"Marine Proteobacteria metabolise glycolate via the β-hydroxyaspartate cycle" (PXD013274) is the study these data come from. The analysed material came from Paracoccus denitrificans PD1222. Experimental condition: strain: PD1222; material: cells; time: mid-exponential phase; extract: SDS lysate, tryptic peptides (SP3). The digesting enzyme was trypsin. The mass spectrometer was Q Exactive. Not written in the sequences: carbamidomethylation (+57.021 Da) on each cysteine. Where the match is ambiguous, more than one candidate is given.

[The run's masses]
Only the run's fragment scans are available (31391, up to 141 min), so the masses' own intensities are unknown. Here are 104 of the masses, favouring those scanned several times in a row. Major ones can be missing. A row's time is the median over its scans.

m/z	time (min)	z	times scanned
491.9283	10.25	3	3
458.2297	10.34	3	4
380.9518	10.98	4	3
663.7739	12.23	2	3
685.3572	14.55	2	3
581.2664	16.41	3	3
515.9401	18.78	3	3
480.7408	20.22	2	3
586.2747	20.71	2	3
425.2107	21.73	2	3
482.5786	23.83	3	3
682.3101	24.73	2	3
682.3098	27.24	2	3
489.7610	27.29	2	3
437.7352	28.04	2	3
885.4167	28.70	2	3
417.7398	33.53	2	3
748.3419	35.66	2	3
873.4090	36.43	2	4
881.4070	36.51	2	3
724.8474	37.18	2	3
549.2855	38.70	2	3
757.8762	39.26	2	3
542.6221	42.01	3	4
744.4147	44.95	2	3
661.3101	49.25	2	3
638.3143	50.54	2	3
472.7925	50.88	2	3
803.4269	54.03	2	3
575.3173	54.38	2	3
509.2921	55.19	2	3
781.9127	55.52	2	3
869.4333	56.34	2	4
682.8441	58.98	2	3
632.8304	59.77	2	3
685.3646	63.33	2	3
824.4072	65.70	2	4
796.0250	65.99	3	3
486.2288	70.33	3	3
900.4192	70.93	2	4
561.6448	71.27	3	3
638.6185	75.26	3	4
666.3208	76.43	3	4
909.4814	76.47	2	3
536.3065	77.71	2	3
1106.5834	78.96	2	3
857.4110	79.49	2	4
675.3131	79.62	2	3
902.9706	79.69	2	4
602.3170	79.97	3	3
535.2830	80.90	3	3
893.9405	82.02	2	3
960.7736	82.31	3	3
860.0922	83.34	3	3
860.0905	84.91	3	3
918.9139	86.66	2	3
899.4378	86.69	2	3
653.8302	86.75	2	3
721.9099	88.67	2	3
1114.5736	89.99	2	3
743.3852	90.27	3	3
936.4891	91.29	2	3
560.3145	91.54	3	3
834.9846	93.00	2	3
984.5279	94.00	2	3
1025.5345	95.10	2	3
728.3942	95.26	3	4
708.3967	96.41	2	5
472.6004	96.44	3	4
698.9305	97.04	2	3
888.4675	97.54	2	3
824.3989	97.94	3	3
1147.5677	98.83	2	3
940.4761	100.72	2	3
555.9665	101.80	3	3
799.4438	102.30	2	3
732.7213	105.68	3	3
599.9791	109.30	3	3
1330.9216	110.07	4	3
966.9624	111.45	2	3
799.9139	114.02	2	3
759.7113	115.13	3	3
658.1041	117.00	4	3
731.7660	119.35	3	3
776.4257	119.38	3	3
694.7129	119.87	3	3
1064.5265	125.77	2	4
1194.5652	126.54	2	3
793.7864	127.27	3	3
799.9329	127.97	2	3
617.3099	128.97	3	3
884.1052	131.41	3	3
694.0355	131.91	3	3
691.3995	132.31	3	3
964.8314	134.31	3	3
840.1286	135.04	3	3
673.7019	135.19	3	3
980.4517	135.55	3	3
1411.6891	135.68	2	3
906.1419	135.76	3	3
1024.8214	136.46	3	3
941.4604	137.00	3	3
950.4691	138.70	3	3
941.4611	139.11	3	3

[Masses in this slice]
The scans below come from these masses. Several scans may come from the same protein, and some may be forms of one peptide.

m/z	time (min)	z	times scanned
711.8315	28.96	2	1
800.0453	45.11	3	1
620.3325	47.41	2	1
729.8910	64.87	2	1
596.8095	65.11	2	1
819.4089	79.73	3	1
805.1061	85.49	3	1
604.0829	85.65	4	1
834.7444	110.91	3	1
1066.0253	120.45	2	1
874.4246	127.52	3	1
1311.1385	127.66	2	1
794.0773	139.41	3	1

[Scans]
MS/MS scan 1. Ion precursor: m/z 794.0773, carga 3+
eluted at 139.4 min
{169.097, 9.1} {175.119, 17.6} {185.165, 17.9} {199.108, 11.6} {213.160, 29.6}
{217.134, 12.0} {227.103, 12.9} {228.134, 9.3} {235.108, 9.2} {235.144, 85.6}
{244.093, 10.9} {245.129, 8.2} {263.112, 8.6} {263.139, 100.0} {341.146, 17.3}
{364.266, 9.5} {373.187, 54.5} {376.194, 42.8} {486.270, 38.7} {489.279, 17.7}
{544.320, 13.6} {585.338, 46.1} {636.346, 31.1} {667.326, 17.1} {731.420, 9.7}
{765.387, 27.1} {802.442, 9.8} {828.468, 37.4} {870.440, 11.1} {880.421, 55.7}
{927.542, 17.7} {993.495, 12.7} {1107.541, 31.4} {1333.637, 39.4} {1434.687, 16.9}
Annotated peaks:
y3+	376.194
y4+	489.279
y5+	636.346
y6+	765.387
y7+	880.421
y8+	993.495
y9+	1107.541
y11+	1333.637
y11++	667.326
y12+	1434.687
b2+	263.139
b2-H2O+	245.129
a2+	235.144
int(LV-CO)	185.165
int(TP)	199.108
int(LV)	213.160
int(PE)	227.103
int(NL)	228.134
int(EN)	244.093
int(PEN)	341.146
int(PFQ)	373.187
int(PFQL)	486.270
int(PFQLV)	585.338
Rank 1: VYVPFQLVTPENLDEFLSRN - 0.99
From: Monosaccharide ABC transporter substrate-binding protein, CUT2 family (Pden_1684, A1B2N7)

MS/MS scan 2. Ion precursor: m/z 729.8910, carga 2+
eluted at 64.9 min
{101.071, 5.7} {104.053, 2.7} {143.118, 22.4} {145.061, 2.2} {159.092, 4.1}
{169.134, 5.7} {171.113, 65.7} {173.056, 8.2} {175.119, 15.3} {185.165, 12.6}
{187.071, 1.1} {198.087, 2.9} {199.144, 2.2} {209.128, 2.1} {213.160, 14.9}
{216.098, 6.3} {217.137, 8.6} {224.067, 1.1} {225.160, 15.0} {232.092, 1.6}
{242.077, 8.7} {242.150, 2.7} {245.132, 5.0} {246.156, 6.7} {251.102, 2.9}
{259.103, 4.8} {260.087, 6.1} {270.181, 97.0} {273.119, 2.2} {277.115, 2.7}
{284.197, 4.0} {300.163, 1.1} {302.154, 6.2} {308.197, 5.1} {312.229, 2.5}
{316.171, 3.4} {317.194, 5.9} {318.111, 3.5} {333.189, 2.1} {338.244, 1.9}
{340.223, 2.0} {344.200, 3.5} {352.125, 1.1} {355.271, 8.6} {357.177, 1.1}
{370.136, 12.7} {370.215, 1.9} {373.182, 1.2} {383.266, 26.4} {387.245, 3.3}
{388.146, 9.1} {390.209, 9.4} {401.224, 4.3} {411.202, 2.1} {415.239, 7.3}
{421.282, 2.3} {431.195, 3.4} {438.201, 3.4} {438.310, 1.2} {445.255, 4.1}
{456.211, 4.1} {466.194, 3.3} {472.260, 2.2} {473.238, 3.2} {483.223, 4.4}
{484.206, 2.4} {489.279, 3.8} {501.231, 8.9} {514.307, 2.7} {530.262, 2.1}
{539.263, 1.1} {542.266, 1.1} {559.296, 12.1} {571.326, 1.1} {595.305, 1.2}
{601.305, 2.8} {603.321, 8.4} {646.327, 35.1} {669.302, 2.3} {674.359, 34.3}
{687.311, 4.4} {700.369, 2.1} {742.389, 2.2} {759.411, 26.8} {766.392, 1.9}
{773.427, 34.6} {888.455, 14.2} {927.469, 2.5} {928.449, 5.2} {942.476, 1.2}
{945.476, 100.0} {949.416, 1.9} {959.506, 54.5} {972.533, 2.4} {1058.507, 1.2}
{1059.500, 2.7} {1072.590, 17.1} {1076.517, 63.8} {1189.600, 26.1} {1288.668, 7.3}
Annotated peaks:
y1+	175.119
y2+	246.156
y3+	317.194
y4+	445.255
y5+	559.296
y6+	646.327
y7+	759.411
y8+	888.455
y9+	945.476
y9++	473.238
y10+	1076.517
y11+	1189.600
y11++	595.305
y12+	1288.668
b2+	171.113
b3+	270.181
b4+	383.266
b5+	514.307
b6+	571.326
b7+	700.369
y3-NH3+	300.163
y5-NH3+	542.266
y7-NH3+	742.389
y9-H2O+	927.469
y9-NH3+	928.449
y10-H2O+	1058.507
y10-NH3+	1059.500
a2+	143.118
a4+	355.271
int(VL-CO)	185.165
int(GE)	187.071
int(VV)	199.144
int(VL)	213.160
int(LM-CO)	217.137
int(LM)	245.132
int(LMG)	302.154
int(VVL)	312.229
int(MGE)	318.111
int(VLM)	344.200
int(VLMG)	401.224
int(LMGE)	431.195
imm(Q)	101.071
imm(M)	104.053
Rank 1: AVVLMGELSNQAAR - 0.99
From: Monosaccharide ABC transporter substrate-binding protein, CUT2 family (Pden_1684, A1B2N7)

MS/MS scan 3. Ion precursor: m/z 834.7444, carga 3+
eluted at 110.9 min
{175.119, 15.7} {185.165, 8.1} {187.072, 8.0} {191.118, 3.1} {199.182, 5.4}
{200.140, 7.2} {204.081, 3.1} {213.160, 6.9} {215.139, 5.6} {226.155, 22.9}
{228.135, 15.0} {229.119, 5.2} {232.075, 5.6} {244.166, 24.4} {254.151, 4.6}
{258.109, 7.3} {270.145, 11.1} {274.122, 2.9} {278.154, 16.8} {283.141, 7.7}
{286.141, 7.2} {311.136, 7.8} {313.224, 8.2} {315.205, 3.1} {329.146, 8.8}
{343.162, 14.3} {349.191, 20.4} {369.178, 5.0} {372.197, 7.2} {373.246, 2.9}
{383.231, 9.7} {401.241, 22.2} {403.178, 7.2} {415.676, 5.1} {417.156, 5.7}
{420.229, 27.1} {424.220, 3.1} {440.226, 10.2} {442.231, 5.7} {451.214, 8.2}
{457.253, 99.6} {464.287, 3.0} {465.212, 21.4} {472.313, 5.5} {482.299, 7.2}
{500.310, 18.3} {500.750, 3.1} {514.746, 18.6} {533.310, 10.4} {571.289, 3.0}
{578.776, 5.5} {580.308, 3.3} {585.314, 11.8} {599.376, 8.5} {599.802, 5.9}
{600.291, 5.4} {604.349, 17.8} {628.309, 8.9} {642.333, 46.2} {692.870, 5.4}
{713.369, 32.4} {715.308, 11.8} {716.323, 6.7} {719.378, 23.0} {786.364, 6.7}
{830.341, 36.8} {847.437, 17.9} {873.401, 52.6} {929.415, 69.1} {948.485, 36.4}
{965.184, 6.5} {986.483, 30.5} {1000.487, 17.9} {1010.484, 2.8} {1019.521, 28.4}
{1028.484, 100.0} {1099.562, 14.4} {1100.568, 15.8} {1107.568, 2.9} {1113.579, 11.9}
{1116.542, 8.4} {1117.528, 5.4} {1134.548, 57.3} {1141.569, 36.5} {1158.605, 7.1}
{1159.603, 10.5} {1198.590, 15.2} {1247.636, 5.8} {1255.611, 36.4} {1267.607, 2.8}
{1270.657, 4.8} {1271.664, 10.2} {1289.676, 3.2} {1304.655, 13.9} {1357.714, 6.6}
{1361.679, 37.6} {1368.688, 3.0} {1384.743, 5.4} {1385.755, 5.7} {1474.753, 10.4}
Annotated peaks:
y2+	278.154
y3+	349.191
y4+	420.229
y5+	533.310
y6+	604.349
y7+	719.378
y8+	847.437
y8++	424.220
y9+	948.485
y10+	1019.521
y11+	1134.548
y12+	1247.636
y13+	1304.655
y14+	1361.679
y15+	1474.753
b4+	372.197
b6+	600.291
b8+	830.341
b8++	415.676
b9+	929.415
b9++	465.212
b10+	1028.484
b10++	514.746
b11+	1141.569
b11++	571.289
b12+	1198.590
b12++	599.802
b13+	1255.611
b13++	628.309
b14+	1368.688
y11-H2O+	1116.542
y11-NH3+	1117.528
b10-H2O+	1010.484
a10+	1000.487
a11+	1113.579
int(VI-CO)	185.165
int(VI)	213.160
int(IGG)	228.135
int(ID)	229.119
int(AAM)	274.122
int(GID)	286.141
int(GGID)	343.162
Rank 1: SAGRPMDDVVIGGIDATQDALAAMK - 0.90
From: Monosaccharide ABC transporter substrate-binding protein, CUT2 family (Pden_1684, A1B2N7)
Looks chimeric with: EGAAIAFAHGLNVHFGLIEPKPGVDVIMMAPK (4+, m/z 833.19): b2+ 187.072, y2+ 244.166, b3+ 258.109, y3+ 315.205, b4+ 329.146, b5+ 442.231

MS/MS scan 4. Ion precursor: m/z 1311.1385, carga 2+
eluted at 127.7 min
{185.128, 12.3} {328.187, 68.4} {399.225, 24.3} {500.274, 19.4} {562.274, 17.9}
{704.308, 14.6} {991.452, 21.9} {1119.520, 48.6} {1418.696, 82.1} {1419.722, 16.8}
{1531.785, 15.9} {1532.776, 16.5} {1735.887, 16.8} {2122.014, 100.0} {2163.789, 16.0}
Annotated peaks:
y4+	562.274
y8+	991.452
y9+	1119.520
y12+	1418.696
y13+	1531.785
y15+	1735.887
y18+	2122.014
b3+	328.187
b4+	399.225
b5+	500.274
int(LA)	185.128
int(PECGFI)	704.308
y13+ isotope	1532.776
Rank 1: DVLATPECGFISIVQEQTANWSR - 0.90
From: Monosaccharide ABC transporter substrate-binding protein, CUT2 family (Pden_1684, A1B2N7)

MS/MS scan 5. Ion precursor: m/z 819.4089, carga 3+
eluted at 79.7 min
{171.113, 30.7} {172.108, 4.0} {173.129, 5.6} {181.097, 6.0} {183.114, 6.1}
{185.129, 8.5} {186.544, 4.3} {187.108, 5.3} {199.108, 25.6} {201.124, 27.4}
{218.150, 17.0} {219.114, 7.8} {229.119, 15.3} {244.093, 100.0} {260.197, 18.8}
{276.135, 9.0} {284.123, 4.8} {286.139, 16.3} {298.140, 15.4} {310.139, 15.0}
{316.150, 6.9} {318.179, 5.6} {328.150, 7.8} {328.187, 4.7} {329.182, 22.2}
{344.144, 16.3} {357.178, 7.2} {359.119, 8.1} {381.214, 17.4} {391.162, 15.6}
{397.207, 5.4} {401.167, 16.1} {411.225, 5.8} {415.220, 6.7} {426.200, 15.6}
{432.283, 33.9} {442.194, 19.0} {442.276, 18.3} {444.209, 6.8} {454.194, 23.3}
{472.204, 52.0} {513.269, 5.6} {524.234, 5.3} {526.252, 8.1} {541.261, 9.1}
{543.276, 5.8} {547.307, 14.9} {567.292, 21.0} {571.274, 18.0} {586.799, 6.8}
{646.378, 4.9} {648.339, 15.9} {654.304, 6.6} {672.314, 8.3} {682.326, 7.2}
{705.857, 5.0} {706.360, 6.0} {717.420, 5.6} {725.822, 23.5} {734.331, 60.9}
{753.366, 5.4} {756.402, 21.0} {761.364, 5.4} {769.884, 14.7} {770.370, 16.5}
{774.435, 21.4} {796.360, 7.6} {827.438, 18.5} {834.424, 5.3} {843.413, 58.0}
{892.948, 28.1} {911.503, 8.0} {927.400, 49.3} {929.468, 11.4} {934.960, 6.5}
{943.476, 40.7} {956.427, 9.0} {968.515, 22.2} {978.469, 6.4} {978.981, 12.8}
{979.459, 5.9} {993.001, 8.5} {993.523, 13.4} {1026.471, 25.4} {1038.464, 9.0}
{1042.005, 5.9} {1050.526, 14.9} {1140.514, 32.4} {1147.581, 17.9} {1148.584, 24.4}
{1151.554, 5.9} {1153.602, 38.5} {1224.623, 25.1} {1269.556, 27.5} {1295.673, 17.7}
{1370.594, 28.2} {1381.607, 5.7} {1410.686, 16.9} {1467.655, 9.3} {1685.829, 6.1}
Annotated peaks:
y2+	260.197
y4+	432.283
y5+	547.307
y6+	646.378
y7+	717.420
y8+	774.435
y9+	911.503
y10+	968.515
y12+	1153.602
y13+	1224.623
y14+	1295.673
y14++	648.339
y15+	1410.686
y15++	705.857
y16++	769.884
y17+	1685.829
y17++	843.413
y18++	892.948
y19++	943.476
y20++	993.001
y21++	1050.526
b3+	244.093
b4+	357.178
b5+	472.204
b6+	571.274
b7+	672.314
y16-NH3++	761.364
y17-H2O++	834.424
y19-NH3++	934.960
y21-NH3++	1042.005
b5-H2O+	454.194
b7-H2O+	654.304
a4+	329.182
a5+	444.209
a6+	543.276
int(VT-CO)	173.129
int(VT-H2O)	183.114
int(AL)	185.129
int(VT)	201.124
int(DL)	229.119
int(FQ)	276.135
int(GDL)	286.139
int(DVT-H2O)	298.140
int(DVT)	316.150
int(LDV)	328.187
int(DLD)	344.144
int(FQD)	391.162
int(GDLD)	401.167
int(DVTV)	415.220
y15++ isotope	706.360
Rank 1: AGDLDVTVFQDAAGQGHGAVDTALK - 0.99
From: Monosaccharide ABC transporter substrate-binding protein, CUT2 family (Pden_1684, A1B2N7)
Looks chimeric with: GLPTENVMNDWYAK (2+, m/z 819.38): b2+ 171.113, y2+ 218.150, y3+ 381.214, y4+ 567.292, y6+ 796.360, y7+ 927.400, y8+ 1026.471, y9+ 1140.514, y10+ 1269.556, y12+ 1467.655

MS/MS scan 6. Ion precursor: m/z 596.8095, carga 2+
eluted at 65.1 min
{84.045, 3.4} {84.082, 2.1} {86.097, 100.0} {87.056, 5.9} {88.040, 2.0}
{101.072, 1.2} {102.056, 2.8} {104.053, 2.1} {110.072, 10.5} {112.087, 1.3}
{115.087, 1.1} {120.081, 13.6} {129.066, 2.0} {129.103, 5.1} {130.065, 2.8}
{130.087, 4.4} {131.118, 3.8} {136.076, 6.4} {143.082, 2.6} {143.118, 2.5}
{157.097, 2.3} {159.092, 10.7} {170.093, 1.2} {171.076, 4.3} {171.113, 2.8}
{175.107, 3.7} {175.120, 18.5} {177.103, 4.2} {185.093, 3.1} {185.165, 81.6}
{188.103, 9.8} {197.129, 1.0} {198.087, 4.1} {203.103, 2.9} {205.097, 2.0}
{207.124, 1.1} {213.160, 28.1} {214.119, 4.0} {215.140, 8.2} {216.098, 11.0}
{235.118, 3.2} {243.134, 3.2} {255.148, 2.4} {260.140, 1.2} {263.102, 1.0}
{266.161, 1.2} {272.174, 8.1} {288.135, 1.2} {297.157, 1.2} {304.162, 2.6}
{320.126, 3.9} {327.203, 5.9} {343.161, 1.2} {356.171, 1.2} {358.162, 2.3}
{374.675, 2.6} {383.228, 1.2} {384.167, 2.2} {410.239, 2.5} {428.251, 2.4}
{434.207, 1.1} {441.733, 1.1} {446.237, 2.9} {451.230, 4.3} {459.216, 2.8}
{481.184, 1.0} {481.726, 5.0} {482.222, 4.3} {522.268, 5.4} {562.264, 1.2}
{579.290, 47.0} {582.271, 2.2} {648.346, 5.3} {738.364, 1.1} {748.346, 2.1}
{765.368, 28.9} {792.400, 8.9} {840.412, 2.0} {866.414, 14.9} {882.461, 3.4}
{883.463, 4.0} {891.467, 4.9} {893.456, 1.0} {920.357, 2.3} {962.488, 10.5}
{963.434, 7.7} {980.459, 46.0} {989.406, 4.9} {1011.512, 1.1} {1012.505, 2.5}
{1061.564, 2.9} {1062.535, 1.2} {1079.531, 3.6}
Annotated peaks:
y1+	175.120
y2+	304.162
y3+	451.230
y4+	522.268
y5+	579.290
y6+	765.368
y7+	866.414
y8+	980.459
y9+	1079.531
b2+	213.160
b3+	327.203
b4+	428.251
y3-NH3+	434.207
y5-NH3+	562.264
y6-NH3+	748.346
y6-NH3++	374.675
y8-NH3+	963.434
y8-H2O++	481.726
y8-NH3++	482.222
b4-H2O+	410.239
a2+	185.165
int(GA-CO)	101.072
int(GA)	129.066
int(NT-CO)	188.103
int(NT-H2O)	198.087
int(VN)	214.119
int(NT)	216.098
int(TW-CO)	260.140
int(TW)	288.135
imm(E-H2O)	84.045
imm(L/I)	86.097
imm(N)	87.056
imm(E)	102.056
imm(R-NH3)	112.087
imm(F)	120.081
imm(W)	159.092
Rank 1: LVNTWGAFER - 0.99
From: Type III pantothenate kinase (coaX, A1B477)

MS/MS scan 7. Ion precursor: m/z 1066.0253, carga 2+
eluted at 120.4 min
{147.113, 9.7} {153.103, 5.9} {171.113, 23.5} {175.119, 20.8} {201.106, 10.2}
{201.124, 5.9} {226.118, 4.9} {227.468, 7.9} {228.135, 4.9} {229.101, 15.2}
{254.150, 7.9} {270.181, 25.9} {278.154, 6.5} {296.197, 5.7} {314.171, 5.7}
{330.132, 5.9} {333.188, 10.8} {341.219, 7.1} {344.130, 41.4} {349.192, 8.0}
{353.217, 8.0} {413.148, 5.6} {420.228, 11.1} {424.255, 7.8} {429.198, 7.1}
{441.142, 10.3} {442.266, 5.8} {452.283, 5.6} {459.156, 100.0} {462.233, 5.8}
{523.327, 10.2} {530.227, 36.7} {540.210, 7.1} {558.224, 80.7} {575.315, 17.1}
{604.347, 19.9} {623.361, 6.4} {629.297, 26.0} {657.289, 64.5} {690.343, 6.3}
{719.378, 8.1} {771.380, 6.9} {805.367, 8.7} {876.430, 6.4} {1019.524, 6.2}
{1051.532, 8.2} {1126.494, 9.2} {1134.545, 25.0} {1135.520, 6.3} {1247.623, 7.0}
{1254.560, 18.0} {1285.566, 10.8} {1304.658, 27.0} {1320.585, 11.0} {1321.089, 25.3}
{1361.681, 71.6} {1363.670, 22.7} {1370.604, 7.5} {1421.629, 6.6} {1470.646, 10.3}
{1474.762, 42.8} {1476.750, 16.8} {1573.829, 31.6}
Compared with scan 3, the neutral mass is about 371.18 Da lighter. Shared peaks include scan 3's y6+, y7+, y10+, y11+, y12+, y13+, y14+ and y15+. Shifted by that mass: scan 3's b8+ to 459.156 (b4+ here).
Annotated peaks:
y1+	147.113
y2+	278.154
y3+	349.192
y4+	420.228
y6+	604.347
y7+	719.378
y10+	1019.524
y11+	1134.545
y12+	1247.623
y13+	1304.658
y14+	1361.681
y15+	1474.762
y16+	1573.829
b2+	229.101
b3+	344.130
b4+	459.156
b5+	558.224
b6+	657.289
b4-H2O+	441.142
b5-H2O+	540.210
a2+	201.106
a5+	530.227
a6+	629.297
int(IG)	171.113
int(IGG)	228.135
int(VIG)	270.181
int(DVV)	314.171
int(DDV)	330.132
int(IGGI)	341.219
int(DDVV)	429.198
Rank 1: PMDDVVIGGIDATQDALAAMK - 0.99
From: Monosaccharide ABC transporter substrate-binding protein, CUT2 family (Pden_1684, A1B2N7)

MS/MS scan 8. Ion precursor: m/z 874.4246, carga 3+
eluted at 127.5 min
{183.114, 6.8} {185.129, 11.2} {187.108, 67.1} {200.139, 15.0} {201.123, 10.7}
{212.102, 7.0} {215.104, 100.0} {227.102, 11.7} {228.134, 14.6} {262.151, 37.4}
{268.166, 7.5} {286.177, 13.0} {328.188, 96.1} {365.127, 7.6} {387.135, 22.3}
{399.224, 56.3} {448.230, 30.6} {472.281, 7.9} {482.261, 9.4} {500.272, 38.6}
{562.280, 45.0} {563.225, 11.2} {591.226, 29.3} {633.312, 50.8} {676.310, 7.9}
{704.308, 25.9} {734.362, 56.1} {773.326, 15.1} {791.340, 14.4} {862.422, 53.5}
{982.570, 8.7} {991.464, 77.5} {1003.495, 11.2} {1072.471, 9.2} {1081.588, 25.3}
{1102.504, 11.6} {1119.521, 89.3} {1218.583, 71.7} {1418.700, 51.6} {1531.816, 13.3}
The same neutral mass as scan 4, in a different charge state and at about the same time. Shared peaks include scan 4's b3+, b4+, b5+, y4+, y8+, y9+, y12+ and y13+.
Annotated peaks:
y2+	262.151
y3+	448.230
y4+	562.280
y5+	633.312
y6+	734.362
y7+	862.422
y8+	991.464
y9+	1119.521
y10+	1218.583
y12+	1418.700
y13+	1531.816
b2+	215.104
b3+	328.188
b4+	399.224
b5+	500.272
y9-NH3+	1102.504
b5-H2O+	482.261
b10-H2O+	1072.471
a2+	187.108
a5+	472.281
int(IS-H2O)	183.114
int(LA)	185.129
int(VQ-CO)	200.139
int(IS)	201.123
int(PE)	227.102
int(VQ)	228.134
int(LAT-H2O)	268.166
int(LAT)	286.177
int(CGF)	365.127
int(PEC)	387.135
int(PECGF)	591.226
int(PECGFI)	704.308
Rank 1: DVLATPECGFISIVQEQTANWSR - 0.99
From: Monosaccharide ABC transporter substrate-binding protein, CUT2 family (Pden_1684, A1B2N7)

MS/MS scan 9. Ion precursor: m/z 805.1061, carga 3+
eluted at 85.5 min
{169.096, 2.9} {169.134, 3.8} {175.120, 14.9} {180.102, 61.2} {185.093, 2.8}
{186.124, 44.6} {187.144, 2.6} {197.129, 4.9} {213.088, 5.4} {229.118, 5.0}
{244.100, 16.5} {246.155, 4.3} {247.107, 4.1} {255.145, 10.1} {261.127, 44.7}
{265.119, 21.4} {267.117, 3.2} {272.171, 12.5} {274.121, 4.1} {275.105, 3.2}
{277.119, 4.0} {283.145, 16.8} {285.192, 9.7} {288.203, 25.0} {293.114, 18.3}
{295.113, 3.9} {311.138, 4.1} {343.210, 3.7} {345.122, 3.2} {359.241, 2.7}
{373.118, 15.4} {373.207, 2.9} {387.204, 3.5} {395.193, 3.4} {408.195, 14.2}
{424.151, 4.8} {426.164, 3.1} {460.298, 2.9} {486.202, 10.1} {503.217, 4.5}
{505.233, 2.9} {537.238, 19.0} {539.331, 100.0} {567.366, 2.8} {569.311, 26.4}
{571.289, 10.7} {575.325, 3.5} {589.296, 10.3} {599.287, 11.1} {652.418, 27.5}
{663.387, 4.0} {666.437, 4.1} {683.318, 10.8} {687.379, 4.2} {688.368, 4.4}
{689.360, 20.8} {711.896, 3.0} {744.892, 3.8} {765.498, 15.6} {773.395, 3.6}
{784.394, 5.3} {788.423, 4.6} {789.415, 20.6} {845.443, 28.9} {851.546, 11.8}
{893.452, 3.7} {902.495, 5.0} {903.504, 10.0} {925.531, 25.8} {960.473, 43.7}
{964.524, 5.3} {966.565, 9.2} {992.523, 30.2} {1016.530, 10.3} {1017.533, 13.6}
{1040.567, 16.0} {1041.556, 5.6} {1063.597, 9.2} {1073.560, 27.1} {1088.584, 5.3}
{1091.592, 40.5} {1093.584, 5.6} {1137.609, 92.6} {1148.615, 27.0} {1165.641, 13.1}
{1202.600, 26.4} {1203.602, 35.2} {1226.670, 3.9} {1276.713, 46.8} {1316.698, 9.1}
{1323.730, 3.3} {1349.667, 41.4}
Annotated peaks:
y1+	175.120
y2+	272.171
y3+	343.210
y5+	539.331
y6+	652.418
y7+	765.498
y8+	925.531
y9+	1040.567
y10+	1137.609
y10++	569.311
y18+++	663.387
b2+	311.138
b3+	426.164
b5+	683.318
b7+	893.452
b8+	992.523
b9+	1091.592
b10+	1148.615
b11+	1276.713
b12++	687.379
b13++	744.892
y2-NH3+	255.145
a2+	283.145
a8+	964.524
a9+	1063.597
int(AP)	169.096
int(PV-CO)	169.134
int(PD-CO)	185.093
int(GK)	186.124
int(PV)	197.129
int(PD)	213.088
int(CL)	274.121
int(VGK)	285.192
int(PDC)	373.118
int(CLL)	387.204
int(PDCL)	486.202
int(PDCLL)	599.287
Rank 1: YFDTRPLVVGKPDCLLPVAPR - 0.99
From: Type III pantothenate kinase (coaX, A1B477)

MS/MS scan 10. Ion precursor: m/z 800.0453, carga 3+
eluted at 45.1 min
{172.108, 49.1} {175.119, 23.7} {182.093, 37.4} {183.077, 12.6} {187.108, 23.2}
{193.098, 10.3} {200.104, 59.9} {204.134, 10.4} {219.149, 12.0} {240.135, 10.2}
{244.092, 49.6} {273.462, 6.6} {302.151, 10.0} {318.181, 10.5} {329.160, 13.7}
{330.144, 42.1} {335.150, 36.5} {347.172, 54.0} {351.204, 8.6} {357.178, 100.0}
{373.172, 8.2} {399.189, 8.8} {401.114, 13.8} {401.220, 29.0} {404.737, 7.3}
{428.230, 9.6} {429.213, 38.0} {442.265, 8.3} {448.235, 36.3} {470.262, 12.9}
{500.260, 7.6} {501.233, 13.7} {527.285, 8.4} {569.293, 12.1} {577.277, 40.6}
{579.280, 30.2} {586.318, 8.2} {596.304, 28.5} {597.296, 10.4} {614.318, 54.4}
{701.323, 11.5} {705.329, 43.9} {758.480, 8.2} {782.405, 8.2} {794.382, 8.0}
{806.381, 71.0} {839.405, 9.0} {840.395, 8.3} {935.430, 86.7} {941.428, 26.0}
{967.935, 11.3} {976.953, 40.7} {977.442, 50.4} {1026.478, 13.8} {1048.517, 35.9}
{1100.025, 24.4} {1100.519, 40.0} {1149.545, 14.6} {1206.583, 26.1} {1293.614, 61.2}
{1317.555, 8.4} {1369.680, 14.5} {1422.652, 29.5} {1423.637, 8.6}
Annotated peaks:
y1+	175.119
y2+	335.150
y3+	448.235
y4+	577.277
y5+	705.329
y6+	806.381
y7+	935.430
y8+	1048.517
y9+	1149.545
y10+	1206.583
y11+	1293.614
y12+	1422.652
y14++	840.395
y16++	941.428
y17++	976.953
y18++	1026.478
y19++	1100.025
b2+	200.104
b3+	347.172
y17-H2O++	967.935
b2-H2O+	182.093
b2-NH3+	183.077
b3-H2O+	329.160
b3-NH3+	330.144
b4-H2O+	428.230
b4-NH3+	429.213
b7-H2O+	701.323
a2+	172.108
int(AFV)	318.181
int(DEK)	373.172
y19++ isotope	1100.519
Rank 1: QAFVASDEKESGTLETQEICR - 0.99
From: Monosaccharide ABC transporter substrate-binding protein, CUT2 family (Pden_1684, A1B2N7)

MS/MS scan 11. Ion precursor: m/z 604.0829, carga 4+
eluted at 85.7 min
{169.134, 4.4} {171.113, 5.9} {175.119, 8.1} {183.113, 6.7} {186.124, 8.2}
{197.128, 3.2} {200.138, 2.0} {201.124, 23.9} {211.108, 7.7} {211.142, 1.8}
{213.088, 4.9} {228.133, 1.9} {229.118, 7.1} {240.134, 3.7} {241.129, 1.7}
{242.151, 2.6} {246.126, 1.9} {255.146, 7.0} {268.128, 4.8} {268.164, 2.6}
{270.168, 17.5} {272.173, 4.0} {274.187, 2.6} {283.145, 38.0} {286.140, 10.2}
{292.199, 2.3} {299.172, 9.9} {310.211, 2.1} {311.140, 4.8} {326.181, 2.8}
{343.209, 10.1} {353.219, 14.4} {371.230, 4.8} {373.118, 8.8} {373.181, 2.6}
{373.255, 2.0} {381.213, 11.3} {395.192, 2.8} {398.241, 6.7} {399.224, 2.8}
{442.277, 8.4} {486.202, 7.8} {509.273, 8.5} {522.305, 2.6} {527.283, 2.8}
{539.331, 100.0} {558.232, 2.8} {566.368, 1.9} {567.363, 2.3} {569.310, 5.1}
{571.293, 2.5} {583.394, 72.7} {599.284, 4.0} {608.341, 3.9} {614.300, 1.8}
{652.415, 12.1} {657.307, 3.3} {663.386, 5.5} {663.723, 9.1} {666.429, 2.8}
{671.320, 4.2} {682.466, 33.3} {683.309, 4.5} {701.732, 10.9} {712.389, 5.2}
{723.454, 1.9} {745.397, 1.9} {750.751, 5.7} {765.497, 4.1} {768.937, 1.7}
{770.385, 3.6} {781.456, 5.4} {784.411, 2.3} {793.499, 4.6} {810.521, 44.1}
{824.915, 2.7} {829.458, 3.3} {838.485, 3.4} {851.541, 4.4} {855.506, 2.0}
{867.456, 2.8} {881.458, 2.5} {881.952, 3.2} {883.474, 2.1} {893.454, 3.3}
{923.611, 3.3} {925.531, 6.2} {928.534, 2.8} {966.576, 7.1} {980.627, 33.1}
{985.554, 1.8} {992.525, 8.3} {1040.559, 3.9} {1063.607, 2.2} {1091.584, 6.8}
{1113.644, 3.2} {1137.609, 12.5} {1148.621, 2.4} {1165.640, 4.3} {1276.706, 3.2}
The same neutral mass as scan 9, in a different charge state and at about the same time. The peaks in common include that scan's y5+, y6+, y7+, y8+, y9+, y10+, y10++ and y18+++.
Annotated peaks:
y1+	175.119
y2+	272.173
y3+	343.209
y4+	442.277
y5+	539.331
y5++	270.168
y6+	652.415
y7+	765.497
y8+	925.531
y9+	1040.559
y10+	1137.609
y10++	569.310
y18+++	663.386
y19+++	701.732
y20+++	750.751
b2+	311.140
b5+	683.309
b7+	893.454
b8+	992.525
b9+	1091.584
b10+	1148.621
b11+	1276.706
b14++	824.915
b15++	881.458
y2-NH3+	255.146
y3-NH3+	326.181
y5-NH3+	522.305
a2+	283.145
int(PVA)	268.164
int(PLV)	310.211
int(PDC)	373.118
int(DTR)	373.181
int(PDCL)	486.202
int(PDCLL)	599.284
y18+++ isotope	663.723
b15++ isotope	881.952
Rank 1: YFDTRPLVVGKPDCLLPVAPR - 0.99
From: Type III pantothenate kinase (coaX, A1B477)

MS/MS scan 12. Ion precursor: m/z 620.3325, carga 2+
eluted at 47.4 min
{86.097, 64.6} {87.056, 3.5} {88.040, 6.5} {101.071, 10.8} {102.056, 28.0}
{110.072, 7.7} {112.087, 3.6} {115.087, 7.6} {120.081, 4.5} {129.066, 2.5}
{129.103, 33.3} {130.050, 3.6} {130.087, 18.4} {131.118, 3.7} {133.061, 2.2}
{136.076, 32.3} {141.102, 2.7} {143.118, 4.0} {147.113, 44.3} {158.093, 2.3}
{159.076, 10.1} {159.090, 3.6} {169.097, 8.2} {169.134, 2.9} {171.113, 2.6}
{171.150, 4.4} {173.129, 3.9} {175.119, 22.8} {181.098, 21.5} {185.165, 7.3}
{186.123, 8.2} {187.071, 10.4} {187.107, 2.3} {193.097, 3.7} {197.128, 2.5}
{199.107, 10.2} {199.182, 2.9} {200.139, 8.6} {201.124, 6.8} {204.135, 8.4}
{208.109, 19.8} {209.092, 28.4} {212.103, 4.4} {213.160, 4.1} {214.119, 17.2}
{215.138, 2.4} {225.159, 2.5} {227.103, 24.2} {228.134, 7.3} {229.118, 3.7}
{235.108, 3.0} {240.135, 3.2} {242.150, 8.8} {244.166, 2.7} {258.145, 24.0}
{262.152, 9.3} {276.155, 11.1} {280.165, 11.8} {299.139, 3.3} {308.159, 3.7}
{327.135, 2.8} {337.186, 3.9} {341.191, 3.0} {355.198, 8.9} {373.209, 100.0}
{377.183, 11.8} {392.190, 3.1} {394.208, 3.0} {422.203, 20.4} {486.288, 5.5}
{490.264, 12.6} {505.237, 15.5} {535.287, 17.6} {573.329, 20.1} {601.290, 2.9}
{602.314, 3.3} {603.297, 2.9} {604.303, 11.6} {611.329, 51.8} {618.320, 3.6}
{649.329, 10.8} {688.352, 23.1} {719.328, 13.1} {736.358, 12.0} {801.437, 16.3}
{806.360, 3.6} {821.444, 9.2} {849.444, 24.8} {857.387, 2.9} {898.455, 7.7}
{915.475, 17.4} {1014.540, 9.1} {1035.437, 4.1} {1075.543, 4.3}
Annotated peaks:
y1+	147.113
y2+	276.155
y3+	373.209
y4+	486.288
y5+	573.329
y6+	688.352
y7+	801.437
y8+	915.475
y9+	1014.540
y1-H2O+	129.103
y1-NH3+	130.087
y2-H2O+	258.145
y3-H2O+	355.198
y8-NH3+	898.455
b2-H2O+	208.109
b2-NH3+	209.092
b3-NH3+	308.159
b4-NH3+	422.203
b5-NH3+	535.287
b6-H2O+	649.329
b7-H2O+	736.358
b8-H2O+	849.444
b10-H2O+	1075.543
a1+	101.071
parent-H2O++	611.329
int(PV-CO)	169.134
int(SL-CO)	173.129
int(VN-CO)	186.123
int(PV)	197.128
int(PE-CO)	199.107
int(NL-CO)	200.139
int(SL)	201.124
int(VN)	214.119
int(PE)	227.103
int(NL)	228.134
int(LD)	229.118
imm(L/I)	86.097
imm(N)	87.056
imm(D)	88.040
imm(E)	102.056
Rank 1: QPVNLDSLPEK - 0.99
From: Monosaccharide ABC transporter substrate-binding protein, CUT2 family (Pden_1684, A1B2N7)

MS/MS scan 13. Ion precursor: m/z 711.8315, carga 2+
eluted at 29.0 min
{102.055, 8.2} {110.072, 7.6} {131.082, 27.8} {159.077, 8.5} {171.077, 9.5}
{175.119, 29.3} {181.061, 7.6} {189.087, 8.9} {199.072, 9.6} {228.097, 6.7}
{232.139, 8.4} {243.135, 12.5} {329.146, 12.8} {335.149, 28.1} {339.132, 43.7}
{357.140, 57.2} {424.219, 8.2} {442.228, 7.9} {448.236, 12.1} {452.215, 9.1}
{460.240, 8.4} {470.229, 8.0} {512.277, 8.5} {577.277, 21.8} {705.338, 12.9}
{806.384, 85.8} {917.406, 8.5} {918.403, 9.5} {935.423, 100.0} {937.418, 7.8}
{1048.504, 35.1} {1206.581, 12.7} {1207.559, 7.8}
Compared with scan 10, this peptide measures about 975.47 Da lighter. Recurring here: scan 10's y2+, y3+, y4+, y5+, y6+, y7+, y8+ and y10+.
Annotated peaks:
y1+	175.119
y2+	335.149
y3+	448.236
y4+	577.277
y5+	705.338
y6+	806.384
y7+	935.423
y8+	1048.504
y10+	1206.581
y7-H2O+	917.406
y7-NH3+	918.403
b2-H2O+	199.072
b4-H2O+	357.140
b5-H2O+	470.229
a1+	102.055
a2+	189.087
int(GT-CO)	131.082
int(GT)	159.077
int(LE)	243.135
Rank 1: ESGTLETQEICR - 0.99
From: Monosaccharide ABC transporter substrate-binding protein, CUT2 family (Pden_1684, A1B2N7)

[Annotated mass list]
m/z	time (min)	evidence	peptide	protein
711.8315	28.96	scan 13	ESGTLETQEICR	Monosaccharide ABC transporter substrate-binding protein, CUT2 family (A1B2N7)
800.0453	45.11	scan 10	QAFVASDEKESGTLETQEICR	Monosaccharide ABC transporter substrate-binding protein, CUT2 family (A1B2N7)
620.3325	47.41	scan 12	QPVNLDSLPEK	Monosaccharide ABC transporter substrate-binding protein, CUT2 family (A1B2N7)
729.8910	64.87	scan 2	AVVLMGELSNQAAR	Monosaccharide ABC transporter substrate-binding protein, CUT2 family (A1B2N7)
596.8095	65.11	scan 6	LVNTWGAFER	coaX
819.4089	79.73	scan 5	AGDLDVTVFQDAAGQGHGAVDTALK	Monosaccharide ABC transporter substrate-binding protein, CUT2 family (A1B2N7)
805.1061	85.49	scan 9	YFDTRPLVVGKPDCLLPVAPR	coaX
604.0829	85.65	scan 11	YFDTRPLVVGKPDCLLPVAPR	coaX
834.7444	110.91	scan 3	SAGRPMDDVVIGGIDATQDALAAMK	Monosaccharide ABC transporter substrate-binding protein, CUT2 family (A1B2N7)
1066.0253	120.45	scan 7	PMDDVVIGGIDATQDALAAMK	Monosaccharide ABC transporter substrate-binding protein, CUT2 family (A1B2N7)
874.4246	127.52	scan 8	DVLATPECGFISIVQEQTANWSR	Monosaccharide ABC transporter substrate-binding protein, CUT2 family (A1B2N7)
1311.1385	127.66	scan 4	DVLATPECGFISIVQEQTANWSR	Monosaccharide ABC transporter substrate-binding protein, CUT2 family (A1B2N7)
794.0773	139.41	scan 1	VYVPFQLVTPENLDEFLSRN	Monosaccharide ABC transporter substrate-binding protein, CUT2 family (A1B2N7)

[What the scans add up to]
- Scans 1, 2, 3, 4, 5, 7, 8, 10, 12 and 13: 9 peptides of Monosaccharide ABC transporter substrate-binding protein, CUT2 family (Pden_1684, A1B2N7). These scans cover residues 111-142, 154-167, 175-197, 234-283 and 294-313 of its 313 residues.
- Scans 6, 9 and 11: 2 peptides of Type III pantothenate kinase (coaX, A1B477). These scans cover residues 79-99 and 111-120 of its 259 residues.